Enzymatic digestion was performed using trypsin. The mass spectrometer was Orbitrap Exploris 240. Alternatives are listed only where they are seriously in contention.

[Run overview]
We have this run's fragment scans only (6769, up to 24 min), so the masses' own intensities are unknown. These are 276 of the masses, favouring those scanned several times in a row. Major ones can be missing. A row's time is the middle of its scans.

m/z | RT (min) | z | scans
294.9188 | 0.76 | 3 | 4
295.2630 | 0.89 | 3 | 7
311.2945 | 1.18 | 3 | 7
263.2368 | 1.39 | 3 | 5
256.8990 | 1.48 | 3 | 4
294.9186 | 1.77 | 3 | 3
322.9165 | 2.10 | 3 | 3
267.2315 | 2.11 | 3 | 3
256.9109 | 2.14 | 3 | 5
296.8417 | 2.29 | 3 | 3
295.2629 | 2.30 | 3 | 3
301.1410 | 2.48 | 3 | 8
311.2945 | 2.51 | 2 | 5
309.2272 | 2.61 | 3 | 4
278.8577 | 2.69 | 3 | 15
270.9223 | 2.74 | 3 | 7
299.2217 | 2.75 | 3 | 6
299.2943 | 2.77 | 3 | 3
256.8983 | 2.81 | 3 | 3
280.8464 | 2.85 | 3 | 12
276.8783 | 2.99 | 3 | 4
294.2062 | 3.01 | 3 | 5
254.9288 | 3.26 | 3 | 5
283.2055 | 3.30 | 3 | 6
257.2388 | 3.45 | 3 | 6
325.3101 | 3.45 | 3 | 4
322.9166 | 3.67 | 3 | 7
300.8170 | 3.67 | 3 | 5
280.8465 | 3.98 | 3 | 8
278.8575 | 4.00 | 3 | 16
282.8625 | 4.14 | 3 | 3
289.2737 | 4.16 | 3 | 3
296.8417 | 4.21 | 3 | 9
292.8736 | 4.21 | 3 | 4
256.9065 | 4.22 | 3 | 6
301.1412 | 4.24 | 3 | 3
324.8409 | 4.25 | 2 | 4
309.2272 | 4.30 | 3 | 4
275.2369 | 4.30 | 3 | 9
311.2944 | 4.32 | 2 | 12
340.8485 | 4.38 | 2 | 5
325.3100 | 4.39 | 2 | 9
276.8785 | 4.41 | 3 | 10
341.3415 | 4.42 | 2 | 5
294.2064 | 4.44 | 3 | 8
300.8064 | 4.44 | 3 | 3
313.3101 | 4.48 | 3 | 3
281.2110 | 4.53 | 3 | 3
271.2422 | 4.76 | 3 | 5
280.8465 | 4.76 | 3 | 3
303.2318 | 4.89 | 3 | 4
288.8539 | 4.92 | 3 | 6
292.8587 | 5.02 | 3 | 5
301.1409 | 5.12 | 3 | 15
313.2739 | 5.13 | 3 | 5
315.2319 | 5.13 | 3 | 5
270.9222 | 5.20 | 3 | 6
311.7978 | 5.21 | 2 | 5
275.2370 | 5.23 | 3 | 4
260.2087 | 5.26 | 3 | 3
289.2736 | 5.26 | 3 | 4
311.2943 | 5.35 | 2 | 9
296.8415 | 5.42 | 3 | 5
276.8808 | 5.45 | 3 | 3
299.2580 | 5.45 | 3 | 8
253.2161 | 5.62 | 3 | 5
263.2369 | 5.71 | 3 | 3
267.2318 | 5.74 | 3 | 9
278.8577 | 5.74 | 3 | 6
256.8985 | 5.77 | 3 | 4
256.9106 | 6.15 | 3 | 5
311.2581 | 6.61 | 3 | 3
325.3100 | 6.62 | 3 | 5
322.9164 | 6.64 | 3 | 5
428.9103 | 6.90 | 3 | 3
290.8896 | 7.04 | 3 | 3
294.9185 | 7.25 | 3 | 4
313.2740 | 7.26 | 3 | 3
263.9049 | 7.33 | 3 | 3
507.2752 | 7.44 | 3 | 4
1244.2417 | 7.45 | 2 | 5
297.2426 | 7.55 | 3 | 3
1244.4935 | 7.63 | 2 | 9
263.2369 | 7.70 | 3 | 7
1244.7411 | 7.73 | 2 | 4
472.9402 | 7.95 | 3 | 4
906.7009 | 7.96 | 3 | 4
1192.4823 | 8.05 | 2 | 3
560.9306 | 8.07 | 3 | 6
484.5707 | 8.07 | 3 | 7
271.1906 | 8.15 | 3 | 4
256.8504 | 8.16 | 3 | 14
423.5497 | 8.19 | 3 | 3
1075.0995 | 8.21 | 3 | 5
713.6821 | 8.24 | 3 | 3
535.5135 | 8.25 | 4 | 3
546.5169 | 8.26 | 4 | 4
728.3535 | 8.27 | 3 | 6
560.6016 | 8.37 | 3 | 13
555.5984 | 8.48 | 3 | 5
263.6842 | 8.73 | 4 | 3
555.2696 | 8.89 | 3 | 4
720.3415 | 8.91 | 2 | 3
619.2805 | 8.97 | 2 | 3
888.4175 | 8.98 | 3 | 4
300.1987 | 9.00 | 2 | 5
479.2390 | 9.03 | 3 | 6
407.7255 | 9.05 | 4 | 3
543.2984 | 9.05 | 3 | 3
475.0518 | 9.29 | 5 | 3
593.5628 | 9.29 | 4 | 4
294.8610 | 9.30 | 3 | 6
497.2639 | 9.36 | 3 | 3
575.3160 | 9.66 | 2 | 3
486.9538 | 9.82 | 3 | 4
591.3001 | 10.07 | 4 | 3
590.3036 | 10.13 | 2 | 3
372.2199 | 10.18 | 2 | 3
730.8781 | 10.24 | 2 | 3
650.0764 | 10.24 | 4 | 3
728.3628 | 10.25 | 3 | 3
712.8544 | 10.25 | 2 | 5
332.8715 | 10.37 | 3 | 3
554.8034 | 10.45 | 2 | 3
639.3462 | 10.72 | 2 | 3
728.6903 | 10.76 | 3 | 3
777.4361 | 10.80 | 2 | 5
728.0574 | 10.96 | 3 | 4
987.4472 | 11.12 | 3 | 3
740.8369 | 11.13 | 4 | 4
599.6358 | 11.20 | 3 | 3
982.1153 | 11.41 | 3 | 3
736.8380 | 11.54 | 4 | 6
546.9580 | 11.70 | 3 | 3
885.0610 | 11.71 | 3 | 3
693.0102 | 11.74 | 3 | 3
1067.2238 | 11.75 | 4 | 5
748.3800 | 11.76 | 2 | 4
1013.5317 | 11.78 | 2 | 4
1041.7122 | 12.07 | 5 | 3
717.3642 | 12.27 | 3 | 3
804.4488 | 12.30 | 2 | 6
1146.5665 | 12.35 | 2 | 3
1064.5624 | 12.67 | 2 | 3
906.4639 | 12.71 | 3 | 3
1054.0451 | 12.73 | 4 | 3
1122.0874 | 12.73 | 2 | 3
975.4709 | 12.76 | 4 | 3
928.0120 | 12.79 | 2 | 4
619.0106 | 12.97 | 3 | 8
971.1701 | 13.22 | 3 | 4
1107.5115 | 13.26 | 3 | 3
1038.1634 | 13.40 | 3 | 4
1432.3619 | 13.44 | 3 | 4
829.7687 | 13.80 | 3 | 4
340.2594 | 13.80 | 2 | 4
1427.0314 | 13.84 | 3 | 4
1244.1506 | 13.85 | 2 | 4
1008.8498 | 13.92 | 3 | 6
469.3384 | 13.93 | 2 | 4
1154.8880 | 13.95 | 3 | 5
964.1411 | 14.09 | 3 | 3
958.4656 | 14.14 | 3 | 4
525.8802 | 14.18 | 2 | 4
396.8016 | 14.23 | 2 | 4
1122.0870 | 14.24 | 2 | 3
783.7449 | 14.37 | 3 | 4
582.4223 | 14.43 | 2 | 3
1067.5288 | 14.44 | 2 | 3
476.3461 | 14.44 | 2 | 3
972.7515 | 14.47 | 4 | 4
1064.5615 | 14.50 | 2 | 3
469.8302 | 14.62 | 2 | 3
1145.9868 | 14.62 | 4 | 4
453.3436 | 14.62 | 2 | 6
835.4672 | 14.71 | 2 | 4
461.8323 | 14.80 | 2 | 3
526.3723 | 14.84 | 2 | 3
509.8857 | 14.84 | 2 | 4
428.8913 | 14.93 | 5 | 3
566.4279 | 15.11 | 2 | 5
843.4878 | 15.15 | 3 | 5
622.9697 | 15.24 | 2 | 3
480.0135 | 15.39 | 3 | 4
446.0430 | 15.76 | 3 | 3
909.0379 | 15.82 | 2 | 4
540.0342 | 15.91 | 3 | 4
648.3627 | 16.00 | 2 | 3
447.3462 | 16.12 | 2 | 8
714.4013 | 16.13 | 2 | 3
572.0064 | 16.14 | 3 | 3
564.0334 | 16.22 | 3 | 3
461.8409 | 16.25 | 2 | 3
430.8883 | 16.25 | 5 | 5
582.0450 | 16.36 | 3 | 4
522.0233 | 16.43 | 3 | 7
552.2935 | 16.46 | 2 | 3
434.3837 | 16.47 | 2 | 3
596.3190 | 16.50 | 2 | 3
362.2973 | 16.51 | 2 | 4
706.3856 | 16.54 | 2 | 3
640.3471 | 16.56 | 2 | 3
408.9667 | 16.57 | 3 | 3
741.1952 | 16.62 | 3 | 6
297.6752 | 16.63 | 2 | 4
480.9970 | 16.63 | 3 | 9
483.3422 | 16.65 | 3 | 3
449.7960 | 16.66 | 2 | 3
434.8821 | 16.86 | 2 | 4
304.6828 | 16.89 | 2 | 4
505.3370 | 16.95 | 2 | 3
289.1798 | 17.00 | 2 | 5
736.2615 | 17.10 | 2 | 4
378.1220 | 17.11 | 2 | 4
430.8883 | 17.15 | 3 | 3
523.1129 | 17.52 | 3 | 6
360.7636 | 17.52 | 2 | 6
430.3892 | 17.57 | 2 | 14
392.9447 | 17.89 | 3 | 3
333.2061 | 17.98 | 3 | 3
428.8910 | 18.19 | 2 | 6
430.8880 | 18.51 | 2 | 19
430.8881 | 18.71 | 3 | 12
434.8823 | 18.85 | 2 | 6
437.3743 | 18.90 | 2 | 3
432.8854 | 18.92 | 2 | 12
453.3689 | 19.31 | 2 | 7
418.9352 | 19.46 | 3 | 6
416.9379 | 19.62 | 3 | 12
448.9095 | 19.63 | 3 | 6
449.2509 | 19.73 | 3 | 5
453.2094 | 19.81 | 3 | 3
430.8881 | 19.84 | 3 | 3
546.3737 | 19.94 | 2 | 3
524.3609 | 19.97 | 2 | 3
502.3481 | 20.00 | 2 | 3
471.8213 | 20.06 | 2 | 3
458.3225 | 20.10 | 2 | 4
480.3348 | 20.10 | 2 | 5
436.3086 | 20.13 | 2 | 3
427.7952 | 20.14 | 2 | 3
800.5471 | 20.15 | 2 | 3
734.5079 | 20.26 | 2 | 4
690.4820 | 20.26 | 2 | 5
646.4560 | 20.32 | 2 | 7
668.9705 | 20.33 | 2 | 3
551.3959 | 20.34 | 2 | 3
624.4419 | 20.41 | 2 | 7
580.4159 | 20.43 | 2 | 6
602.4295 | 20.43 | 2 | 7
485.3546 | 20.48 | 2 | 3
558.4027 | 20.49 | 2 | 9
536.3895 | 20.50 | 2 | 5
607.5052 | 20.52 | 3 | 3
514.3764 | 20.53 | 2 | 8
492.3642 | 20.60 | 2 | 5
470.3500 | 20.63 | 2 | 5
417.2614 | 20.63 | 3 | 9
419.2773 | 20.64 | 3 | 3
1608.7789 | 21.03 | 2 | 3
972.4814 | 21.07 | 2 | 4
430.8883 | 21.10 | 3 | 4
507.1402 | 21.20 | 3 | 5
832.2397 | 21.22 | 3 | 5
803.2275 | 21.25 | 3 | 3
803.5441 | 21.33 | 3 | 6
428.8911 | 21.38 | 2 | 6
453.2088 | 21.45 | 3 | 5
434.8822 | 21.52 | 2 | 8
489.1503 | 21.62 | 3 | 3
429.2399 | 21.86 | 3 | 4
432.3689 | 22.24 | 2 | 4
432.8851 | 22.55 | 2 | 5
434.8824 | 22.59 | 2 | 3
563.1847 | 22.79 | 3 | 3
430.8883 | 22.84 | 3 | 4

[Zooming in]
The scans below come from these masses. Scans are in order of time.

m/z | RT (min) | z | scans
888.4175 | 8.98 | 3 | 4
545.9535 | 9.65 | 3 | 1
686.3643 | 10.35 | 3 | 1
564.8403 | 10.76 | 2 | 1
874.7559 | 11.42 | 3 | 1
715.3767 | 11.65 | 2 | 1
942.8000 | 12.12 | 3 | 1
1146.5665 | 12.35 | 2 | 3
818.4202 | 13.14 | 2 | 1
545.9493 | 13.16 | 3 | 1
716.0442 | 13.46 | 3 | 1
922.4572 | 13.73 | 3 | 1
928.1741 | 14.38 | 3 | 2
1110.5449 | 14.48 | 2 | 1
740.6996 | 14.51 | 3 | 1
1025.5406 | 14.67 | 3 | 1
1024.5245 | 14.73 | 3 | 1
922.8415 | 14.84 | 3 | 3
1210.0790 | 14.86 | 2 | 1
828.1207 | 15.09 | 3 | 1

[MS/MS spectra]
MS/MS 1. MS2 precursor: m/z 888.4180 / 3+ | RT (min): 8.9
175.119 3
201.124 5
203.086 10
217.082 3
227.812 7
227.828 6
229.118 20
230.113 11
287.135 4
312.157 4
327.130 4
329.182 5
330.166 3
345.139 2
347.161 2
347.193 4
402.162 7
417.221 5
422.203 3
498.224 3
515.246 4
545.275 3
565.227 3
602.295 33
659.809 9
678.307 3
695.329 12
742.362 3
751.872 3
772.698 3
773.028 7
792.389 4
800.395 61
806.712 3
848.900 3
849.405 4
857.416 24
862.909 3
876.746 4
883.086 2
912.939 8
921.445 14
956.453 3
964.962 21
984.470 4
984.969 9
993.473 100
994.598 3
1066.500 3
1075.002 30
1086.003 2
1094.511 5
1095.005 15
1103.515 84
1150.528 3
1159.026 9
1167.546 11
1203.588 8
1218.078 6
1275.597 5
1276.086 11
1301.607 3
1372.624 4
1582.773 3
Likeliest peptide: IDTQGYGSQNPIADNSTAAGREQNR
ID confidence: very high
Labelled peaks:
175.119 3 y1
201.124 5 a2
203.086 10 n/a
217.082 3 int DT
227.812 7 n/a
227.828 6 n/a
229.118 20 b2
230.113 11 int TQ
287.135 4 int TQG
312.157 4 b3-H2O
327.130 4 int DTQ-H2O
329.182 5 n/a
330.166 3 b3
345.139 2 int DTQ
347.161 2 n/a
347.193 4 n/a
402.162 7 int DTQG
417.221 5 y3
422.203 3 n/a
498.224 3 b5-NH3
515.246 4 b5
545.275 3 y10²⁺
565.227 3 n/a
602.295 33 y11²⁺
659.809 9 y12²⁺
678.307 3 b6
695.329 12 y13²⁺
742.362 3 y6-NH3
751.872 3 y14²⁺
772.698 3 n/a
773.028 7 n/a
792.389 4 n/a
800.395 61 y15²⁺
806.712 3 n/a
848.900 3 y16-NH3²⁺
849.405 4 y16-NH3²⁺ iso1
857.416 24 y16²⁺
862.909 3 n/a
876.746 4 n/a
883.086 2 n/a
912.939 8 y17-NH3²⁺
921.445 14 y17²⁺
956.453 3 y18-NH3²⁺
964.962 21 y18²⁺
984.470 4 y19-H2O²⁺
984.969 9 y19-NH3²⁺
993.473 100 y19²⁺
994.598 3 n/a
1066.500 3 y20-NH3²⁺
1075.002 30 y20²⁺
1086.003 2 n/a
1094.511 5 y21-H2O²⁺
1095.005 15 y21-NH3²⁺
1103.515 84 y21²⁺
1150.528 3 n/a
1159.026 9 y22-NH3²⁺
1167.546 11 y22²⁺
1203.588 8 y11
1218.078 6 y23²⁺
1275.597 5 n/a
1276.086 11 n/a
1301.607 3 n/a
1372.624 4 y13-NH3
1582.773 3 n/a

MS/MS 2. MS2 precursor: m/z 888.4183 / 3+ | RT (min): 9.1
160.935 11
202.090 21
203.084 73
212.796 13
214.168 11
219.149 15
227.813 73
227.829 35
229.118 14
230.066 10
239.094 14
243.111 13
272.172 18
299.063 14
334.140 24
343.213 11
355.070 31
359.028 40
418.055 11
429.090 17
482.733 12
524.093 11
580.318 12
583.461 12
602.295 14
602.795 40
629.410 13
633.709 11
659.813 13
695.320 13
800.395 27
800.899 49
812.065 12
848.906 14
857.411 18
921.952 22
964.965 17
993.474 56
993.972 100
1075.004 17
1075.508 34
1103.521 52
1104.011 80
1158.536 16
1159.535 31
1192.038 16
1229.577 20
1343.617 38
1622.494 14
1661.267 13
The same precursor as scan 1 and at about the same time. The peaks in common include that scan's y12²⁺, y13²⁺, y15²⁺, y16²⁺, y18²⁺, y19²⁺, y20²⁺ and y21²⁺.
Likeliest peptide: IDTQGYGSQNPIADNSTAAGREQNR
ID confidence: high
Labelled peaks:
160.935 11 n/a
202.090 21 n/a
203.084 73 n/a
212.796 13 n/a
214.168 11 n/a
219.149 15 n/a
227.813 73 n/a
227.829 35 n/a
229.118 14 b2
230.066 10 n/a
239.094 14 n/a
243.111 13 n/a
272.172 18 n/a
299.063 14 n/a
334.140 24 n/a
343.213 11 n/a
355.070 31 n/a
359.028 40 n/a
418.055 11 n/a
429.090 17 n/a
482.733 12 n/a
524.093 11 n/a
580.318 12 n/a
583.461 12 n/a
602.295 14 y11²⁺
602.795 40 n/a
629.410 13 n/a
633.709 11 n/a
659.813 13 y12²⁺
695.320 13 y13²⁺
800.395 27 y15²⁺
800.899 49 y15²⁺ iso1
812.065 12 n/a
848.906 14 y16-NH3²⁺
857.411 18 y16²⁺
921.952 22 n/a
964.965 17 y18²⁺
993.474 56 y19²⁺
993.972 100 y19²⁺ iso1
1075.004 17 y20²⁺
1075.508 34 y20²⁺ iso1
1103.521 52 y21²⁺
1104.011 80 n/a
1158.536 16 y22-H2O²⁺
1159.535 31 n/a
1192.038 16 n/a
1229.577 20 n/a
1343.617 38 n/a
1622.494 14 n/a
1661.267 13 n/a

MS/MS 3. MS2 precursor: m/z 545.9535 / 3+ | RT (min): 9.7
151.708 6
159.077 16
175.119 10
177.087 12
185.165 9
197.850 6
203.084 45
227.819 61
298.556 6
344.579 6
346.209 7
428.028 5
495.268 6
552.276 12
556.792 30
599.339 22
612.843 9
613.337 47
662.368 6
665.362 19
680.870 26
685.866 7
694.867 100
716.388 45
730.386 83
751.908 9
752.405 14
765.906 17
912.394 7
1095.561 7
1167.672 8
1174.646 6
Likeliest peptide: EQNRRVEISIYAAS
ID confidence: high
Labelled peaks:
151.708 6 n/a
159.077 16 y2-H2O
175.119 10 n/a
177.087 12 y2
185.165 9 n/a
197.850 6 n/a
203.084 45 n/a
227.819 61 n/a
298.556 6 n/a
344.579 6 n/a
346.209 7 n/a
428.028 5 n/a
495.268 6 n/a
552.276 12 n/a
556.792 30 b9²⁺
599.339 22 n/a
612.843 9 n/a
613.337 47 b10²⁺
662.368 6 n/a
665.362 19 n/a
680.870 26 y12-H2O²⁺
685.866 7 b11-H2O²⁺
694.867 100 b11²⁺
716.388 45 n/a
730.386 83 b12²⁺
751.908 9 n/a
752.405 14 n/a
765.906 17 b13²⁺
912.394 7 n/a
1095.561 7 b9-NH3
1167.672 8 n/a
1174.646 6 n/a

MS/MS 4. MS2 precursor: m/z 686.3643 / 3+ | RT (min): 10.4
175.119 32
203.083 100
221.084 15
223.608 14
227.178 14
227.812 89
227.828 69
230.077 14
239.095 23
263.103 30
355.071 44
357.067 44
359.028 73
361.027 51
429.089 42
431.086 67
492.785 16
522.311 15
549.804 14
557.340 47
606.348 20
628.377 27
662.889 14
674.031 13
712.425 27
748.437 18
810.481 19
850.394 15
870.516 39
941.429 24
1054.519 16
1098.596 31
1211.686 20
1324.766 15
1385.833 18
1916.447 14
Likeliest peptide: FDDNAAVLLNNNKAPIATR
ID confidence: low
Other candidates: FDDNAAVILNNNKAPIATR (low)
I/L variants: identical fragment masses.
Labelled peaks under the best match:
175.119 32 y1
203.083 100 n/a
221.084 15 n/a
223.608 14 n/a
227.178 14 n/a
227.812 89 n/a
227.828 69 n/a
230.077 14 n/a
239.095 23 n/a
263.103 30 b2
355.071 44 n/a
357.067 44 n/a
359.028 73 n/a
361.027 51 n/a
429.089 42 n/a
431.086 67 n/a
492.785 16 y9²⁺
522.311 15 n/a
549.804 14 y10²⁺
557.340 47 y5
606.348 20 y11²⁺
628.377 27 y6
662.889 14 y12²⁺
674.031 13 n/a
712.425 27 y13²⁺
748.437 18 n/a
810.481 19 n/a
850.394 15 n/a
870.516 39 y8
941.429 24 n/a
1054.519 16 n/a
1098.596 31 y10
1211.686 20 y11
1324.766 15 y12
1385.833 18 n/a
1916.447 14 n/a

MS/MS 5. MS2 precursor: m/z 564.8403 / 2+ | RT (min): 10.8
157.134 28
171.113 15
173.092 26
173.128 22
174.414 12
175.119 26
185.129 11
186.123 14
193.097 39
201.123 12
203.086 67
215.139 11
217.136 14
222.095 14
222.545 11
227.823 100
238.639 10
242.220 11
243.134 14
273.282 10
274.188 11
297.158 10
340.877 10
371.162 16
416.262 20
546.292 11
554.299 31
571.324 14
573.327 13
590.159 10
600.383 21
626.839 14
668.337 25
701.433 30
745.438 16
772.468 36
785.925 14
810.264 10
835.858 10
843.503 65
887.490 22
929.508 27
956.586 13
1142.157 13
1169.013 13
Likeliest peptide: TAIAATALGAIR
ID confidence: very high
Labelled peaks:
157.134 28 n/a
171.113 15 n/a
173.092 26 b2
173.128 22 n/a
174.414 12 n/a
175.119 26 y1
185.129 11 n/a
186.123 14 n/a
193.097 39 n/a
201.123 12 n/a
203.086 67 n/a
215.139 11 n/a
217.136 14 n/a
222.095 14 n/a
222.545 11 n/a
227.823 100 n/a
238.639 10 n/a
242.220 11 n/a
243.134 14 n/a
273.282 10 n/a
274.188 11 n/a
297.158 10 n/a
340.877 10 n/a
371.162 16 n/a
416.262 20 y4
546.292 11 n/a
554.299 31 n/a
571.324 14 n/a
573.327 13 n/a
590.159 10 n/a
600.383 21 y6
626.839 14 n/a
668.337 25 n/a
701.433 30 y7
745.438 16 n/a
772.468 36 y8
785.925 14 n/a
810.264 10 n/a
835.858 10 n/a
843.503 65 y9
887.490 22 n/a
929.508 27 n/a
956.586 13 y10
1142.157 13 n/a
1169.013 13 n/a

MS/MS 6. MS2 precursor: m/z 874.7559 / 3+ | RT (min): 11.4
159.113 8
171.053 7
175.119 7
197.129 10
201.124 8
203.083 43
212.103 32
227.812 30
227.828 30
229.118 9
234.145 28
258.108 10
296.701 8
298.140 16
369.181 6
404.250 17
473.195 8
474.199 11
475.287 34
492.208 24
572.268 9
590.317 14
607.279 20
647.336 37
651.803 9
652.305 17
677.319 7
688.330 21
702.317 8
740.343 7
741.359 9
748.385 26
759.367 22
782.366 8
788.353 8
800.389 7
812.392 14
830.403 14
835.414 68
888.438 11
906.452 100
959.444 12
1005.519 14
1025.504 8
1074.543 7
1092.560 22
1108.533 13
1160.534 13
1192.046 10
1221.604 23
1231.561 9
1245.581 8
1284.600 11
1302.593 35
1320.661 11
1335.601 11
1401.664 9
Likeliest peptide: GTAFDPVAAEGGSAAVESVASTGDAGISK
ID confidence: very high
Labelled peaks:
159.113 8 n/a
171.053 7 n/a
175.119 7 n/a
197.129 10 int PV
201.124 8 int IS
203.083 43 n/a
212.103 32 b3-H2O
227.812 30 n/a
227.828 30 n/a
229.118 9 int VE
234.145 28 y2
258.108 10 int AEG
296.701 8 n/a
298.140 16 n/a
369.181 6 n/a
404.250 17 y4
473.195 8 n/a
474.199 11 b5-H2O
475.287 34 y5
492.208 24 b5
572.268 9 n/a
590.317 14 y6
607.279 20 n/a
647.336 37 y7
651.803 9 n/a
652.305 17 n/a
677.319 7 n/a
688.330 21 b7
702.317 8 n/a
740.343 7 n/a
741.359 9 b8-H2O
748.385 26 y8
759.367 22 b8
782.366 8 n/a
788.353 8 n/a
800.389 7 n/a
812.392 14 b9-H2O
830.403 14 b9
835.414 68 y9
888.438 11 y10-H2O
906.452 100 y10
959.444 12 b10
1005.519 14 y11
1025.504 8 n/a
1074.543 7 y12-H2O
1092.560 22 y12
1108.533 13 n/a
1160.534 13 b13
1192.046 10 n/a
1221.604 23 y13
1231.561 9 b14
1245.581 8 n/a
1284.600 11 b15-H2O
1302.593 35 b15
1320.661 11 y14
1335.601 11 n/a
1401.664 9 b16

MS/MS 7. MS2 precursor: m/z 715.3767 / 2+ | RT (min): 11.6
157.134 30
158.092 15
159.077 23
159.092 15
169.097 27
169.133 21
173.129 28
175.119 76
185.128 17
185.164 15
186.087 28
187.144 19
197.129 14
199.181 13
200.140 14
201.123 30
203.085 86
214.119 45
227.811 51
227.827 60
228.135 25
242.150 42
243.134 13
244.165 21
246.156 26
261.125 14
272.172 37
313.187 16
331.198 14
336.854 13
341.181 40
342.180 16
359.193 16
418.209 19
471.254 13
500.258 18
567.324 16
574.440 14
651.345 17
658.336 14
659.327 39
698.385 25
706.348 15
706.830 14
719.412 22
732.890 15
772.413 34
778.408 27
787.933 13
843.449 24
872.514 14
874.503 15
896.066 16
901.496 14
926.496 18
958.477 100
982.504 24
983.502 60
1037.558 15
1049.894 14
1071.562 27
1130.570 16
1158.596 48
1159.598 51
Likeliest peptide: TGISIDAIMQQPR
ID confidence: very high
Labelled peaks:
157.134 30 n/a
158.092 15 y1-NH3
159.077 23 b2
159.092 15 n/a
169.097 27 n/a
169.133 21 n/a
173.129 28 n/a
175.119 76 y1
185.128 17 n/a
185.164 15 n/a
186.087 28 n/a
187.144 19 n/a
197.129 14 n/a
199.181 13 n/a
200.140 14 n/a
201.123 30 n/a
203.085 86 n/a
214.119 45 n/a
227.811 51 n/a
227.827 60 n/a
228.135 25 n/a
242.150 42 n/a
243.134 13 n/a
244.165 21 a3
246.156 26 n/a
261.125 14 n/a
272.172 37 y2
313.187 16 n/a
331.198 14 a4
336.854 13 n/a
341.181 40 b4-H2O
342.180 16 n/a
359.193 16 b4
418.209 19 n/a
471.254 13 n/a
500.258 18 n/a
567.324 16 n/a
574.440 14 n/a
651.345 17 n/a
658.336 14 b7
659.327 39 y5
698.385 25 n/a
706.348 15 n/a
706.830 14 n/a
719.412 22 n/a
732.890 15 n/a
772.413 34 y6
778.408 27 n/a
787.933 13 n/a
843.449 24 y7
872.514 14 n/a
874.503 15 n/a
896.066 16 n/a
901.496 14 n/a
926.496 18 n/a
958.477 100 y8
982.504 24 n/a
983.502 60 n/a
1037.558 15 n/a
1049.894 14 n/a
1071.562 27 y9
1130.570 16 n/a
1158.596 48 n/a
1159.598 51 n/a

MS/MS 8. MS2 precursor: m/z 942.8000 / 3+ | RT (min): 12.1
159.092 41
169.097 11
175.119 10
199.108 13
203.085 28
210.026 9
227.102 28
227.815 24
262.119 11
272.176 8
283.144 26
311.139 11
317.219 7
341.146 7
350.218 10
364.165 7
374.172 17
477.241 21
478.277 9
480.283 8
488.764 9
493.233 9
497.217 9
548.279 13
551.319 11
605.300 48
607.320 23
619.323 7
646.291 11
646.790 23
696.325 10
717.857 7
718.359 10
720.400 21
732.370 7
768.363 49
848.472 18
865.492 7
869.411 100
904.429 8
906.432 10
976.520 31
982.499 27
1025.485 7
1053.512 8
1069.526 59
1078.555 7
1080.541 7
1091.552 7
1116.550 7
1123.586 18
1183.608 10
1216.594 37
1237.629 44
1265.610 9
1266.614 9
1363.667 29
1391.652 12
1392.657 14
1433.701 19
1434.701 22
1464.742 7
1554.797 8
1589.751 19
Likeliest peptide: IVHQELQQFNPEFFSITYGAGGSTR
ID confidence: very high
Labelled peaks:
159.092 41 n/a
169.097 11 n/a
175.119 10 y1
199.108 13 int PE-CO
203.085 28 n/a
210.026 9 n/a
227.102 28 int PE
227.815 24 n/a
262.119 11 int FN
272.176 8 n/a
283.144 26 n/a
311.139 11 n/a
317.219 7 n/a
341.146 7 int NPE
350.218 10 b3
364.165 7 n/a
374.172 17 int PEF
477.241 21 y5
478.277 9 b4
480.283 8 n/a
488.764 9 b8²⁺
493.233 9 n/a
497.217 9 n/a
548.279 13 y6
551.319 11 n/a
605.300 48 y7
607.320 23 b5
619.323 7 b10²⁺
646.291 11 n/a
646.790 23 n/a
696.325 10 n/a
717.857 7 n/a
718.359 10 n/a
720.400 21 b6
732.370 7 b12²⁺
768.363 49 y8
848.472 18 n/a
865.492 7 n/a
869.411 100 y9
904.429 8 n/a
906.432 10 n/a
976.520 31 b8
982.499 27 y10
1025.485 7 n/a
1053.512 8 n/a
1069.526 59 y11
1078.555 7 n/a
1080.541 7 n/a
1091.552 7 n/a
1116.550 7 n/a
1123.586 18 b9
1183.608 10 n/a
1216.594 37 y12
1237.629 44 b10
1265.610 9 n/a
1266.614 9 n/a
1363.667 29 y13
1391.652 12 n/a
1392.657 14 n/a
1433.701 19 n/a
1434.701 22 n/a
1464.742 7 n/a
1554.797 8 n/a
1589.751 19 y15

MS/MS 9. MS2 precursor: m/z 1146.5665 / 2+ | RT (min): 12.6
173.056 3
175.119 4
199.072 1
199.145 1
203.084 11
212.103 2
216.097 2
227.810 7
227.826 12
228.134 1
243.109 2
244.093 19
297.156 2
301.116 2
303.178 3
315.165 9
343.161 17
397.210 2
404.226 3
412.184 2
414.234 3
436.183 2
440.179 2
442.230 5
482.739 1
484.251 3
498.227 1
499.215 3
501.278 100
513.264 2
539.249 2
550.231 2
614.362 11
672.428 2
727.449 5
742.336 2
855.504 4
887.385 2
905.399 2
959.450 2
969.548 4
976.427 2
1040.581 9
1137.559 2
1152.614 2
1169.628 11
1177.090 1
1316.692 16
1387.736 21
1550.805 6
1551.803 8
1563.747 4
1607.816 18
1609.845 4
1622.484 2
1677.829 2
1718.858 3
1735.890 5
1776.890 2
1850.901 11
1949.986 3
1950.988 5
Likeliest peptide: none found

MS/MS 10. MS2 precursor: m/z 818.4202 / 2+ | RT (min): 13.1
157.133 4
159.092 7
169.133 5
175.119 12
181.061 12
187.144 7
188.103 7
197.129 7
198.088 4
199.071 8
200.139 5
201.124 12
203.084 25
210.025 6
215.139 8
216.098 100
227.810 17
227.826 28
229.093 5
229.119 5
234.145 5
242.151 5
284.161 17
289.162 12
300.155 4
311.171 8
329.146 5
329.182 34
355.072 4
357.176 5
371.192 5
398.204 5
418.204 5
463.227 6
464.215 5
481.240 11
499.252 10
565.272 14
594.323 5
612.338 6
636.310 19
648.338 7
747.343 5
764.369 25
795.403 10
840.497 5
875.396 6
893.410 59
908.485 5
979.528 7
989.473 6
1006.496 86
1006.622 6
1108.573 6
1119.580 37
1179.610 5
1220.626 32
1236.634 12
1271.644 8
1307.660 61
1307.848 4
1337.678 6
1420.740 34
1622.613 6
Likeliest peptide: SQLSTIIEQAFENR
ID confidence: very high
Labelled peaks:
157.133 4 n/a
159.092 7 n/a
169.133 5 n/a
175.119 12 y1
181.061 12 n/a
187.144 7 int TI-CO
188.103 7 a2
197.129 7 int TI-H2O
198.088 4 b2-H2O
199.071 8 b2-NH3
200.139 5 n/a
201.124 12 int LS
203.084 25 n/a
210.025 6 n/a
215.139 8 int TI
216.098 100 b2
227.810 17 n/a
227.826 28 n/a
229.093 5 n/a
229.119 5 n/a
234.145 5 n/a
242.151 5 int QL
284.161 17 n/a
289.162 12 y2
300.155 4 n/a
311.171 8 b3-H2O
329.146 5 int EQA
329.182 34 b3
355.072 4 n/a
357.176 5 n/a
371.192 5 int IEQ
398.204 5 b4-H2O
418.204 5 y3
463.227 6 n/a
464.215 5 n/a
481.240 11 n/a
499.252 10 b5-H2O
565.272 14 y4
594.323 5 n/a
612.338 6 b6-H2O
636.310 19 y5
648.338 7 n/a
747.343 5 y6-NH3
764.369 25 y6
795.403 10 n/a
840.497 5 n/a
875.396 6 y7-H2O
893.410 59 y7
908.485 5 n/a
979.528 7 n/a
989.473 6 y8-NH3
1006.496 86 y8
1006.622 6 n/a
1108.573 6 n/a
1119.580 37 y9
1179.610 5 n/a
1220.626 32 y10
1236.634 12 n/a
1271.644 8 n/a
1307.660 61 y11
1307.848 4 n/a
1337.678 6 n/a
1420.740 34 y12
1622.613 6 n/a

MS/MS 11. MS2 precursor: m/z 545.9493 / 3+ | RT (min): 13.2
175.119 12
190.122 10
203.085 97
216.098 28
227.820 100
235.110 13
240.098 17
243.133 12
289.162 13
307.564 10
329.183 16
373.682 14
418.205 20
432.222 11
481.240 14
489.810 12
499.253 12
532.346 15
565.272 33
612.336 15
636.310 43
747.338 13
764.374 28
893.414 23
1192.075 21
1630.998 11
Same neutral mass as scan 10, in a different charge state and at about the same time. Recurring here: that scan's b3, y1, y2, y3, y4, y5, y6 and y7.
Likeliest peptide: SQLSTIIEQAFENR
ID confidence: very high
Labelled peaks:
175.119 12 y1
190.122 10 n/a
203.085 97 n/a
216.098 28 b2
227.820 100 n/a
235.110 13 n/a
240.098 17 n/a
243.133 12 int IE
289.162 13 y2
307.564 10 n/a
329.183 16 b3
373.682 14 y6-H2O²⁺
418.205 20 y3
432.222 11 n/a
481.240 14 n/a
489.810 12 n/a
499.253 12 b5-H2O
532.346 15 n/a
565.272 33 y4
612.336 15 b6-H2O
636.310 43 y5
747.338 13 y6-NH3
764.374 28 y6
893.414 23 y7
1192.075 21 n/a
1630.998 11 n/a

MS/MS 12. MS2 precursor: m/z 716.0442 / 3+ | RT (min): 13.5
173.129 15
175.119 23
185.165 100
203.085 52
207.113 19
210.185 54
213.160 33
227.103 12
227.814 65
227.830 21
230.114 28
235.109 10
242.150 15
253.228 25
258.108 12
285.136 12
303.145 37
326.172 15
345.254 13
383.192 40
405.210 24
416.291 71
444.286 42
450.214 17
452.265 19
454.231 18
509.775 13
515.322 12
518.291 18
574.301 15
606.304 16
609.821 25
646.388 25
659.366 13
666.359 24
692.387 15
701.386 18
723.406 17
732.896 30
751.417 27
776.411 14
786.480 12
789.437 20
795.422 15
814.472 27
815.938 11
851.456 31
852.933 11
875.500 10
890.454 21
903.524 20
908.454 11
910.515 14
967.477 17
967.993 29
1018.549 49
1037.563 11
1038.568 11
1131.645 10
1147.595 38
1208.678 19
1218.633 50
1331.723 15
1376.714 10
Likeliest peptide: VITQDTLDEIKNGLGVFHF
ID confidence: very high
Labelled peaks:
173.129 15 n/a
175.119 23 n/a
185.165 100 a2
203.085 52 n/a
207.113 19 n/a
210.185 54 n/a
213.160 33 b2
227.103 12 n/a
227.814 65 n/a
227.830 21 n/a
230.114 28 n/a
235.109 10 n/a
242.150 15 n/a
253.228 25 n/a
258.108 12 n/a
285.136 12 y2-H2O
303.145 37 y2
326.172 15 n/a
345.254 13 n/a
383.192 40 n/a
405.210 24 n/a
416.291 71 n/a
444.286 42 n/a
450.214 17 y3
452.265 19 n/a
454.231 18 n/a
509.775 13 y9²⁺
515.322 12 n/a
518.291 18 n/a
574.301 15 n/a
606.304 16 y5
609.821 25 n/a
646.388 25 n/a
659.366 13 n/a
666.359 24 n/a
692.387 15 n/a
701.386 18 n/a
723.406 17 n/a
732.896 30 n/a
751.417 27 n/a
776.411 14 y7
786.480 12 n/a
789.437 20 n/a
795.422 15 y14²⁺
814.472 27 n/a
815.938 11 n/a
851.456 31 n/a
852.933 11 y15²⁺
875.500 10 n/a
890.454 21 y8
903.524 20 n/a
908.454 11 y16-NH3²⁺
910.515 14 n/a
967.477 17 n/a
967.993 29 n/a
1018.549 49 y9
1037.563 11 n/a
1038.568 11 n/a
1131.645 10 n/a
1147.595 38 n/a
1208.678 19 n/a
1218.633 50 n/a
1331.723 15 n/a
1376.714 10 n/a

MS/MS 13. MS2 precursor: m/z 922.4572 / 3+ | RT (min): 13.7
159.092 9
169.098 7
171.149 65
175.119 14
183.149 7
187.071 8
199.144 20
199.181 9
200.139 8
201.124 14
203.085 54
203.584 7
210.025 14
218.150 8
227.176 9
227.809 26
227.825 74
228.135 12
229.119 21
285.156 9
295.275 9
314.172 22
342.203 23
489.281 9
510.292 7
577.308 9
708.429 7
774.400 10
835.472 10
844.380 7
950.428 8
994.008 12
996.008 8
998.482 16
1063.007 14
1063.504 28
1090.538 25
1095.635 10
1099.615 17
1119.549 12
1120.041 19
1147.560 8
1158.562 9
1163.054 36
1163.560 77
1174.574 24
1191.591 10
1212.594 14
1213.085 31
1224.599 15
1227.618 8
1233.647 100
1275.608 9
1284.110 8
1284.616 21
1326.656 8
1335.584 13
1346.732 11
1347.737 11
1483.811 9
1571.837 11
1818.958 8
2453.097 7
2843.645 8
Likeliest peptide: VVDASDGMTATFSHLPYEILENISR
ID confidence: low
Other candidates: VVDASDGMTATFSHIPYEILENISR (low)
I/L variants: identical fragment masses.
Labelled peaks under the best match:
159.092 9 n/a
169.098 7 n/a
171.149 65 a2
175.119 14 y1
183.149 7 n/a
187.071 8 n/a
199.144 20 b2
199.181 9 n/a
200.139 8 n/a
201.124 14 n/a
203.085 54 n/a
203.584 7 n/a
210.025 14 n/a
218.150 8 n/a
227.176 9 n/a
227.809 26 n/a
227.825 74 n/a
228.135 12 n/a
229.119 21 n/a
285.156 9 n/a
295.275 9 n/a
314.172 22 b3
342.203 23 n/a
489.281 9 y4
510.292 7 n/a
577.308 9 n/a
708.429 7 n/a
774.400 10 n/a
835.472 10 n/a
844.380 7 n/a
950.428 8 n/a
994.008 12 n/a
996.008 8 y17²⁺
998.482 16 n/a
1063.007 14 n/a
1063.504 28 n/a
1090.538 25 n/a
1095.635 10 n/a
1099.615 17 n/a
1119.549 12 n/a
1120.041 19 n/a
1147.560 8 y20²⁺
1158.562 9 n/a
1163.054 36 n/a
1163.560 77 n/a
1174.574 24 n/a
1191.591 10 n/a
1212.594 14 n/a
1213.085 31 n/a
1224.599 15 n/a
1227.618 8 n/a
1233.647 100 y10
1275.608 9 n/a
1284.110 8 y23²⁺
1284.616 21 y23²⁺ iso1
1326.656 8 n/a
1335.584 13 n/a
1346.732 11 y11
1347.737 11 y11 iso1
1483.811 9 n/a
1571.837 11 n/a
1818.958 8 n/a
2453.097 7 n/a
2843.645 8 n/a

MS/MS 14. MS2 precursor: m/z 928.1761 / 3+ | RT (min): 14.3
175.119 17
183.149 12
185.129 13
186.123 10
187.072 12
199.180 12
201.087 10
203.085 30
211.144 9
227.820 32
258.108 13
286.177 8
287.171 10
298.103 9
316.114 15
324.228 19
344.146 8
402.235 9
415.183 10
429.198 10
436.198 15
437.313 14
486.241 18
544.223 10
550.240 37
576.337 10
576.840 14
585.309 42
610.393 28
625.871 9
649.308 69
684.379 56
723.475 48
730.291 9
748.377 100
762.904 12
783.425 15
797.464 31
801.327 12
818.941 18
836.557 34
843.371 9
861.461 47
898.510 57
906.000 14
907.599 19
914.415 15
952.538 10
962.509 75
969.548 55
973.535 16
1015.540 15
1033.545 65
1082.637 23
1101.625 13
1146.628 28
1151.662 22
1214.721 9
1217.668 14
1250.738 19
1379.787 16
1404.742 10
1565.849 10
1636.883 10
Likeliest peptide: TGKPLLIIAEDVEGEALATLVVNNM[Oxidation]R
ID confidence: very high
Labelled peaks:
175.119 17 y1
183.149 12 int PL-CO
185.129 13 int IA
186.123 10 int GK
187.072 12 int EG
199.180 12 n/a
201.087 10 int AE
203.085 30 n/a
211.144 9 int PL
227.820 32 n/a
258.108 13 int GEA
286.177 8 int LAT
287.171 10 b3
298.103 9 int AED-H2O
316.114 15 int AED
324.228 19 int PLL
344.146 8 int EDV
402.235 9 n/a
415.183 10 int AEDV
429.198 10 int IAED
436.198 15 y3
437.313 14 int PLLI
486.241 18 y4-CH4SO
544.223 10 n/a
550.240 37 y4
576.337 10 b11²⁺
576.840 14 b11²⁺ iso1
585.309 42 y5-CH4SO
610.393 28 b6
625.871 9 b12²⁺
649.308 69 y5
684.379 56 y6-CH4SO
723.475 48 b7
730.291 9 n/a
748.377 100 y6
762.904 12 n/a
783.425 15 b15²⁺
797.464 31 y7-CH4SO
801.327 12 n/a
818.941 18 b16²⁺
836.557 34 b8
843.371 9 n/a
861.461 47 y7
898.510 57 y8-CH4SO
906.000 14 n/a
907.599 19 b9
914.415 15 n/a
952.538 10 n/a
962.509 75 y8
969.548 55 y9-CH4SO
973.535 16 n/a
1015.540 15 y9-H2O
1033.545 65 y9
1082.637 23 y10-CH4SO
1101.625 13 n/a
1146.628 28 y10
1151.662 22 b11
1214.721 9 n/a
1217.668 14 y11
1250.738 19 b12
1379.787 16 b13
1404.742 10 n/a
1565.849 10 b15
1636.883 10 b16

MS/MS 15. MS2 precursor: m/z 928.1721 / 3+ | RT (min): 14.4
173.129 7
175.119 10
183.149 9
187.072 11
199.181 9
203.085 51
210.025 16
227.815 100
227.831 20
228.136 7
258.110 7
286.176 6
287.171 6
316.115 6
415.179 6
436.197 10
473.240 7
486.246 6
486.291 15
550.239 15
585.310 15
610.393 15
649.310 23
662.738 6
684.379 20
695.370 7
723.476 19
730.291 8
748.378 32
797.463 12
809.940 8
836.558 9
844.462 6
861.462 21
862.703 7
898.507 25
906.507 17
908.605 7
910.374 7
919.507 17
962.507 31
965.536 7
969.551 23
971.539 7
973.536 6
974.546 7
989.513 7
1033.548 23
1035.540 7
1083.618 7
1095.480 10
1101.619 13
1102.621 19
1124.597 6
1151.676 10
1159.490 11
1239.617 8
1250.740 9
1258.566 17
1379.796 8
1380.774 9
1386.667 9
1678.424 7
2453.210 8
The same precursor as scan 14 and at about the same time. The peaks in common include that scan's y1, y3, y4, y5, y6, y7, y8 and y9.
Likeliest peptide: TGKPLLIIAEDVEGEALATLVVNNM[Oxidation]R
ID confidence: very high
Labelled peaks:
173.129 7 n/a
175.119 10 y1
183.149 9 n/a
187.072 11 n/a
199.181 9 n/a
203.085 51 n/a
210.025 16 n/a
227.815 100 n/a
227.831 20 n/a
228.136 7 n/a
258.110 7 int GEA
286.176 6 int LAT
287.171 6 b3
316.115 6 int AED
415.179 6 int AEDV
436.197 10 y3
473.240 7 y8-NH3²⁺
486.246 6 y4-CH4SO
486.291 15 n/a
550.239 15 y4
585.310 15 y5-CH4SO
610.393 15 b6
649.310 23 y5
662.738 6 n/a
684.379 20 y6-CH4SO
695.370 7 n/a
723.476 19 b7
730.291 8 n/a
748.378 32 y6
797.463 12 y7-CH4SO
809.940 8 b16-H2O²⁺
836.558 9 b8
844.462 6 n/a
861.462 21 y7
862.703 7 n/a
898.507 25 y8-CH4SO
906.507 17 n/a
908.605 7 n/a
910.374 7 n/a
919.507 17 n/a
962.507 31 y8
965.536 7 n/a
969.551 23 y9-CH4SO
971.539 7 n/a
973.536 6 n/a
974.546 7 n/a
989.513 7 n/a
1033.548 23 y9
1035.540 7 n/a
1083.618 7 n/a
1095.480 10 n/a
1101.619 13 n/a
1102.621 19 n/a
1124.597 6 n/a
1151.676 10 b11
1159.490 11 n/a
1239.617 8 n/a
1250.740 9 b12
1258.566 17 n/a
1379.796 8 b13
1380.774 9 n/a
1386.667 9 n/a
1678.424 7 n/a
2453.210 8 n/a

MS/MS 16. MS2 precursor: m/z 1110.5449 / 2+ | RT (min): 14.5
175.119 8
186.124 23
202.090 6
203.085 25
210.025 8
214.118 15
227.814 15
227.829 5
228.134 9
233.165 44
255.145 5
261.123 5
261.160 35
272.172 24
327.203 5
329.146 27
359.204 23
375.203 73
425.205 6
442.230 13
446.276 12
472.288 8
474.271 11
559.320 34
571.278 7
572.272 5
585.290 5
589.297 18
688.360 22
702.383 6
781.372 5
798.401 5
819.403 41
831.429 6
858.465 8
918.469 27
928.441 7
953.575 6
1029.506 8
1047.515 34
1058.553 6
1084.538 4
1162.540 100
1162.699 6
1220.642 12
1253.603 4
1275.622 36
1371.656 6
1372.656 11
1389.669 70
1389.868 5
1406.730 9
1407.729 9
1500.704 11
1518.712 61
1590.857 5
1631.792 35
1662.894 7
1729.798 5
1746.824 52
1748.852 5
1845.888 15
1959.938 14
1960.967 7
Likeliest peptide: FINVDLENIDEVMESLSPR
ID confidence: very high
Labelled peaks:
175.119 8 y1
186.124 23 int NV-CO
202.090 6 n/a
203.085 25 n/a
210.025 8 n/a
214.118 15 int NV
227.814 15 n/a
227.829 5 n/a
228.134 9 int IN
233.165 44 a2
255.145 5 y2-NH3
261.123 5 n/a
261.160 35 b2
272.172 24 y2
327.203 5 int INV
329.146 27 int NVD
359.204 23 y3
375.203 73 b3
425.205 6 n/a
442.230 13 int INVD
446.276 12 a4
472.288 8 y4
474.271 11 b4
559.320 34 y5
571.278 7 n/a
572.272 5 b5-NH3
585.290 5 n/a
589.297 18 b5
688.360 22 y6
702.383 6 b6
781.372 5 n/a
798.401 5 n/a
819.403 41 y7
831.429 6 b7
858.465 8 n/a
918.469 27 y8
928.441 7 b8-NH3
953.575 6 n/a
1029.506 8 y9-H2O
1047.515 34 y9
1058.553 6 b9
1084.538 4 n/a
1162.540 100 y10
1162.699 6 n/a
1220.642 12 n/a
1253.603 4 n/a
1275.622 36 y11
1371.656 6 y12-H2O
1372.656 11 n/a
1389.669 70 y12
1389.868 5 n/a
1406.730 9 n/a
1407.729 9 n/a
1500.704 11 y13-H2O
1518.712 61 y13
1590.857 5 n/a
1631.792 35 y14
1662.894 7 n/a
1729.798 5 y15-NH3
1746.824 52 y15
1748.852 5 n/a
1845.888 15 y16
1959.938 14 y17
1960.967 7 n/a

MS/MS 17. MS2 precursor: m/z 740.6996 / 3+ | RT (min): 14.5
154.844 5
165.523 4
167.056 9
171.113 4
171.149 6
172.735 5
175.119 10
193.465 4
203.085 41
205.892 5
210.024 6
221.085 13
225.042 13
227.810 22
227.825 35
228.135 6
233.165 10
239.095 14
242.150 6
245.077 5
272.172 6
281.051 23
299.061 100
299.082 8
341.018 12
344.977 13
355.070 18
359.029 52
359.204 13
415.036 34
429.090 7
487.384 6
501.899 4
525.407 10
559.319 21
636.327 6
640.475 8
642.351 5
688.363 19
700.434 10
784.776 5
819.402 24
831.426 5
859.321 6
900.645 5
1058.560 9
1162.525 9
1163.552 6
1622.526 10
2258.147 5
The same neutral mass as scan 16, at another charge and at about the same time. The peaks in common include that scan's b7, b9, y1, y2, y3, y5, y6 and y7.
Likeliest peptide: FINVDLENIDEVMESLSPR
ID confidence: high
Labelled peaks:
154.844 5 n/a
165.523 4 n/a
167.056 9 n/a
171.113 4 n/a
171.149 6 n/a
172.735 5 n/a
175.119 10 y1
193.465 4 n/a
203.085 41 n/a
205.892 5 n/a
210.024 6 n/a
221.085 13 n/a
225.042 13 n/a
227.810 22 n/a
227.825 35 n/a
228.135 6 y4-NH3²⁺
233.165 10 a2
239.095 14 n/a
242.150 6 n/a
245.077 5 n/a
272.172 6 y2
281.051 23 n/a
299.061 100 n/a
299.082 8 n/a
341.018 12 n/a
344.977 13 n/a
355.070 18 n/a
359.029 52 n/a
359.204 13 y3
415.036 34 n/a
429.090 7 n/a
487.384 6 n/a
501.899 4 n/a
525.407 10 n/a
559.319 21 y5
636.327 6 n/a
640.475 8 n/a
642.351 5 n/a
688.363 19 y6
700.434 10 n/a
784.776 5 n/a
819.402 24 y7
831.426 5 b7
859.321 6 n/a
900.645 5 n/a
1058.560 9 b9
1162.525 9 n/a
1163.552 6 n/a
1622.526 10 n/a
2258.147 5 n/a

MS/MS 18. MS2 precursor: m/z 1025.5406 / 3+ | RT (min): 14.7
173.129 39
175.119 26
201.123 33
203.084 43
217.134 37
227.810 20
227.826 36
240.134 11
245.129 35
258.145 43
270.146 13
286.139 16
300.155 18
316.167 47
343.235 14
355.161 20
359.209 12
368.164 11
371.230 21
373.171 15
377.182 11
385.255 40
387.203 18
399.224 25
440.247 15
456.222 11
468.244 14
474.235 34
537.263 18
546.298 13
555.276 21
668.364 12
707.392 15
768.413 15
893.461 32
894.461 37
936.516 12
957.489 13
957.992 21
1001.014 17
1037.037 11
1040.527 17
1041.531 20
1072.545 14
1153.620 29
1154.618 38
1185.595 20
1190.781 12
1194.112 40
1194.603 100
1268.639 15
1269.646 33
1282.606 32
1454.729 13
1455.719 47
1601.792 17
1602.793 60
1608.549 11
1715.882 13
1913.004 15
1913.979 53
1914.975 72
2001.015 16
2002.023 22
Likeliest peptide: SLGIDSIPFAASPTIFWDLFGEQGHPIR picked at isotope +3
ID confidence: high
Labelled peaks:
173.129 39 a2
175.119 26 y1
201.123 33 b2
203.084 43 n/a
217.134 37 n/a
227.810 20 n/a
227.826 36 n/a
240.134 11 b3-H2O
245.129 35 n/a
258.145 43 b3
270.146 13 n/a
286.139 16 int GID
300.155 18 n/a
316.167 47 int PFA
343.235 14 a4
355.161 20 n/a
359.209 12 n/a
368.164 11 n/a
371.230 21 b4
373.171 15 int GIDS
377.182 11 int FAAS
385.255 40 y3
387.203 18 int PFAA
399.224 25 int LGID
440.247 15 n/a
456.222 11 n/a
468.244 14 b5-H2O
474.235 34 int PFAAS
537.263 18 n/a
546.298 13 n/a
555.276 21 b6-H2O
668.364 12 b7-H2O
707.392 15 y6
768.413 15 n/a
893.461 32 y8
894.461 37 y8 iso1
936.516 12 n/a
957.489 13 n/a
957.992 21 n/a
1001.014 17 n/a
1037.037 11 n/a
1040.527 17 y9
1041.531 20 y9 iso1
1072.545 14 n/a
1153.620 29 y10
1154.618 38 y10 iso1
1185.595 20 n/a
1190.781 12 n/a
1194.112 40 n/a
1194.603 100 n/a
1268.639 15 y11
1269.646 33 y11 iso1
1282.606 32 n/a
1454.729 13 y12
1455.719 47 n/a
1601.792 17 y13
1602.793 60 y13 iso1
1608.549 11 n/a
1715.882 13 n/a
1913.004 15 n/a
1913.979 53 n/a
1914.975 72 n/a
2001.015 16 n/a
2002.023 22 n/a

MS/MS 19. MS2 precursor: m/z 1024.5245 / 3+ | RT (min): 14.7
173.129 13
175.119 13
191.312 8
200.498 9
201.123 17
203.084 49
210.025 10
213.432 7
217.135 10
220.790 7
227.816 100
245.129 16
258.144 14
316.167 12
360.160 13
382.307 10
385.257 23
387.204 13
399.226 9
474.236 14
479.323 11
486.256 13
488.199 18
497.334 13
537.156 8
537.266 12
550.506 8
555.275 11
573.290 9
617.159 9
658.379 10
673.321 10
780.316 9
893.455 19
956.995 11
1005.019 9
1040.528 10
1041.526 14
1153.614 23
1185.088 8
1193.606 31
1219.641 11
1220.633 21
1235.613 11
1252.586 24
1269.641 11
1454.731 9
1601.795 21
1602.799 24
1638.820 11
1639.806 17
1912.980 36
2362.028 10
Likeliest peptide: SLGIDSIPFAASPTIFWDLFGEQGHPIR
ID confidence: high
Labelled peaks:
173.129 13 a2
175.119 13 y1
191.312 8 n/a
200.498 9 n/a
201.123 17 b2
203.084 49 n/a
210.025 10 n/a
213.432 7 n/a
217.135 10 n/a
220.790 7 n/a
227.816 100 n/a
245.129 16 n/a
258.144 14 b3
316.167 12 int PFA
360.160 13 n/a
382.307 10 n/a
385.257 23 y3
387.204 13 int PFAA
399.226 9 int LGID
474.236 14 int PFAAS
479.323 11 n/a
486.256 13 b5
488.199 18 n/a
497.334 13 n/a
537.156 8 n/a
537.266 12 n/a
550.506 8 n/a
555.275 11 b6-H2O
573.290 9 b6
617.159 9 n/a
658.379 10 n/a
673.321 10 n/a
780.316 9 n/a
893.455 19 y8
956.995 11 y16²⁺
1005.019 9 n/a
1040.528 10 y9
1041.526 14 n/a
1153.614 23 y10
1185.088 8 y21-NH3²⁺
1193.606 31 y21²⁺
1219.641 11 n/a
1220.633 21 n/a
1235.613 11 n/a
1252.586 24 n/a
1269.641 11 n/a
1454.731 9 y12
1601.795 21 y13
1602.799 24 y13 iso1
1638.820 11 n/a
1639.806 17 n/a
1912.980 36 y16
2362.028 10 n/a

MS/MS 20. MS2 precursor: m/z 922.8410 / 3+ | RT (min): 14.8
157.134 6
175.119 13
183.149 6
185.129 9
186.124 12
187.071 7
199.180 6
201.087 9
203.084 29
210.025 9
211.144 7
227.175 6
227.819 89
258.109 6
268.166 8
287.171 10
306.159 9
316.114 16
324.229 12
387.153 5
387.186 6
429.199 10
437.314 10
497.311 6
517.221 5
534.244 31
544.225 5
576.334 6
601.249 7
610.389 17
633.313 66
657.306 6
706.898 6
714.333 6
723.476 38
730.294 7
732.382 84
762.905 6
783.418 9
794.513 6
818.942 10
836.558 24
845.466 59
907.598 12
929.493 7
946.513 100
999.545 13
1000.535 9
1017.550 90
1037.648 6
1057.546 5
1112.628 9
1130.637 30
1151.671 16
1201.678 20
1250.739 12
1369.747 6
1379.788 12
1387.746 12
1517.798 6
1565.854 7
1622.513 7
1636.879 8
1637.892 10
Compared with scan 15, this peptide measures about 15.99 Da lighter. The peaks in common include that scan's b3, b6, b7, b8, b11, b12, b13 and y1. Moved by the same mass: scan 15's y4 to 534.244, y5 to 633.313, y6 to 732.382, y7 to 845.466, y8 to 946.513.
Likeliest peptide: TGKPLLIIAEDVEGEALATLVVNNMR
ID confidence: very high
Labelled peaks:
157.134 6 int IA-CO
175.119 13 y1
183.149 6 int PL-CO
185.129 9 int IA
186.124 12 int GK
187.071 7 int EG
199.180 6 int LL-CO
201.087 9 int AE
203.084 29 n/a
210.025 9 n/a
211.144 7 int PL
227.175 6 int LL
227.819 89 n/a
258.109 6 int GEA
268.166 8 n/a
287.171 10 b3
306.159 9 y2
316.114 16 int AED
324.229 12 int PLL
387.153 5 int EGEA
387.186 6 n/a
429.199 10 int IAED
437.314 10 int PLLI
497.311 6 b5
517.221 5 y4-NH3
534.244 31 y4
544.225 5 n/a
576.334 6 b11²⁺
601.249 7 n/a
610.389 17 b6
633.313 66 y5
657.306 6 n/a
706.898 6 n/a
714.333 6 n/a
723.476 38 b7
730.294 7 n/a
732.382 84 y6
762.905 6 n/a
783.418 9 b15²⁺
794.513 6 n/a
818.942 10 b16²⁺
836.558 24 b8
845.466 59 y7
907.598 12 b9
929.493 7 y8-NH3
946.513 100 y8
999.545 13 y9-H2O
1000.535 9 y9-NH3
1017.550 90 y9
1037.648 6 n/a
1057.546 5 n/a
1112.628 9 y10-H2O
1130.637 30 y10
1151.671 16 b11
1201.678 20 y11
1250.739 12 b12
1369.747 6 n/a
1379.788 12 b13
1387.746 12 y13
1517.798 6 n/a
1565.854 7 b15
1622.513 7 n/a
1636.879 8 b16
1637.892 10 b16 iso1

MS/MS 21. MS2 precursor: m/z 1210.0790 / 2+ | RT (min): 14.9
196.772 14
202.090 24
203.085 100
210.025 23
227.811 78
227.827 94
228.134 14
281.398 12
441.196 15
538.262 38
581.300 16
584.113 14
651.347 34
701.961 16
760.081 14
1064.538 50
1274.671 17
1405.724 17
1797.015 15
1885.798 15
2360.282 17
Likeliest peptide: SHVDVIAGGLDPLMSLDAEDFAF
ID confidence: high
Labelled peaks:
196.772 14 n/a
202.090 24 n/a
203.085 100 n/a
210.025 23 n/a
227.811 78 n/a
227.827 94 n/a
228.134 14 int GGL
281.398 12 n/a
441.196 15 n/a
538.262 38 b5
581.300 16 b12²⁺
584.113 14 n/a
651.347 34 b6
701.961 16 n/a
760.081 14 n/a
1064.538 50 b11
1274.671 17 b13
1405.724 17 b14
1797.015 15 n/a
1885.798 15 n/a
2360.282 17 n/a

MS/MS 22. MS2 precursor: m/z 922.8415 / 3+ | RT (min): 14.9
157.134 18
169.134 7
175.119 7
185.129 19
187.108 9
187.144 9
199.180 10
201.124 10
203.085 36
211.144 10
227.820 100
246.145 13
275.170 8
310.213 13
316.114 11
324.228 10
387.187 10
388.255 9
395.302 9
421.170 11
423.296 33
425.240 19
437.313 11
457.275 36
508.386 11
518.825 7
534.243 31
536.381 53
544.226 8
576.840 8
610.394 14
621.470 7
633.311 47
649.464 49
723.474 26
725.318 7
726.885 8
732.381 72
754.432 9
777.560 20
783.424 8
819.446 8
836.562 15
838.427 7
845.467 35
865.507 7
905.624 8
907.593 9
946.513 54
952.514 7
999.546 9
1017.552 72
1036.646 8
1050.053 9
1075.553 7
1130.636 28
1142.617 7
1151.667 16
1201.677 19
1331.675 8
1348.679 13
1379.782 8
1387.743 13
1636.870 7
Same precursor as scan 20 and at about the same time. The peaks in common include that scan's y5, y6, y7, y8, y9, y10, y11 and y13.
Likeliest peptide: TGKPLLIIAEDVEGEALATLVVNNMR
ID confidence: very high
Labelled peaks:
157.134 18 int IA-CO
169.134 7 n/a
175.119 7 y1
185.129 19 int IA
187.108 9 n/a
187.144 9 n/a
199.180 10 n/a
201.124 10 n/a
203.085 36 n/a
211.144 10 int PL
227.820 100 n/a
246.145 13 n/a
275.170 8 n/a
310.213 13 n/a
316.114 11 int AED
324.228 10 int PLL
387.187 10 n/a
388.255 9 n/a
395.302 9 n/a
421.170 11 n/a
423.296 33 n/a
425.240 19 n/a
437.313 11 int PLLI
457.275 36 n/a
508.386 11 n/a
518.825 7 b10²⁺
534.243 31 y4
536.381 53 n/a
544.226 8 n/a
576.840 8 n/a
610.394 14 b6
621.470 7 n/a
633.311 47 y5
649.464 49 n/a
723.474 26 b7
725.318 7 n/a
726.885 8 n/a
732.381 72 y6
754.432 9 n/a
777.560 20 n/a
783.424 8 b15²⁺
819.446 8 n/a
836.562 15 b8
838.427 7 n/a
845.467 35 y7
865.507 7 n/a
905.624 8 n/a
907.593 9 b9
946.513 54 y8
952.514 7 b19-H2O²⁺
999.546 9 y9-H2O
1017.552 72 y9
1036.646 8 b10
1050.053 9 n/a
1075.553 7 n/a
1130.636 28 y10
1142.617 7 n/a
1151.667 16 b11
1201.677 19 y11
1331.675 8 n/a
1348.679 13 n/a
1379.782 8 b13
1387.743 13 y13
1636.870 7 b16

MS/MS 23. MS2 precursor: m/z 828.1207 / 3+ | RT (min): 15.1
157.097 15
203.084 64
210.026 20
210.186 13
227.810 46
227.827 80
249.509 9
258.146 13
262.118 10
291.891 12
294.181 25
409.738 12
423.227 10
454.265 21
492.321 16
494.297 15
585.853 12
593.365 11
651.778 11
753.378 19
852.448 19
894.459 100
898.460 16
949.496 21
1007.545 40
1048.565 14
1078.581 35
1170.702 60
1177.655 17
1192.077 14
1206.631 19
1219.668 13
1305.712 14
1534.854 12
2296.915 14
Likeliest peptide: GVTPVPGLEVAGEVVAIGEDVSLFK
ID confidence: high
Labelled peaks:
157.097 15 b2
203.084 64 n/a
210.026 20 n/a
210.186 13 n/a
227.810 46 n/a
227.827 80 n/a
249.509 9 n/a
258.146 13 b3
262.118 10 n/a
291.891 12 n/a
294.181 25 y2
409.738 12 n/a
423.227 10 n/a
454.265 21 b5
492.321 16 n/a
494.297 15 y4
585.853 12 n/a
593.365 11 y5
651.778 11 n/a
753.378 19 n/a
852.448 19 n/a
894.459 100 y8
898.460 16 n/a
949.496 21 n/a
1007.545 40 y9
1048.565 14 n/a
1078.581 35 y10
1170.702 60 n/a
1177.655 17 y11
1192.077 14 n/a
1206.631 19 b13
1219.668 13 n/a
1305.712 14 b14
1534.854 12 n/a
2296.915 14 n/a

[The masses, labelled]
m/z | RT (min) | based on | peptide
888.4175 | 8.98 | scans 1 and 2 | IDTQGYGSQNPIADNSTAAGREQNR
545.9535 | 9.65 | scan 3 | EQNRRVEISIYAAS
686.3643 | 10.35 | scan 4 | FDDNAAVLLNNNKAPIATR (I or L uncertain)
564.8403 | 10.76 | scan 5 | TAIAATALGAIR
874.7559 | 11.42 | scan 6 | GTAFDPVAAEGGSAAVESVASTGDAGISK
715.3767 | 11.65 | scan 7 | TGISIDAIMQQPR
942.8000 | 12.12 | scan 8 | IVHQELQQFNPEFFSITYGAGGSTR
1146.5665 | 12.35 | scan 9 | unassigned
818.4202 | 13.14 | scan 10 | SQLSTIIEQAFENR
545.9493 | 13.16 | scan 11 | SQLSTIIEQAFENR
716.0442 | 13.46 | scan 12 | VITQDTLDEIKNGLGVFHF
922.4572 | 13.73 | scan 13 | VVDASDGMTATFSHLPYEILENISR (I or L uncertain)
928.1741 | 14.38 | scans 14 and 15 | TGKPLLIIAEDVEGEALATLVVNNM[Oxidation]R
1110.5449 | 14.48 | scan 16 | FINVDLENIDEVMESLSPR
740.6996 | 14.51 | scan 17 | FINVDLENIDEVMESLSPR
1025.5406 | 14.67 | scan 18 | SLGIDSIPFAASPTIFWDLFGEQGHPIR picked at isotope +3
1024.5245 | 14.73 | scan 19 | SLGIDSIPFAASPTIFWDLFGEQGHPIR
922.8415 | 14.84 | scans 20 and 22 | TGKPLLIIAEDVEGEALATLVVNNMR
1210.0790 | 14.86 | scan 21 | SHVDVIAGGLDPLMSLDAEDFAF
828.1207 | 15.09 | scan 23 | GVTPVPGLEVAGEVVAIGEDVSLFK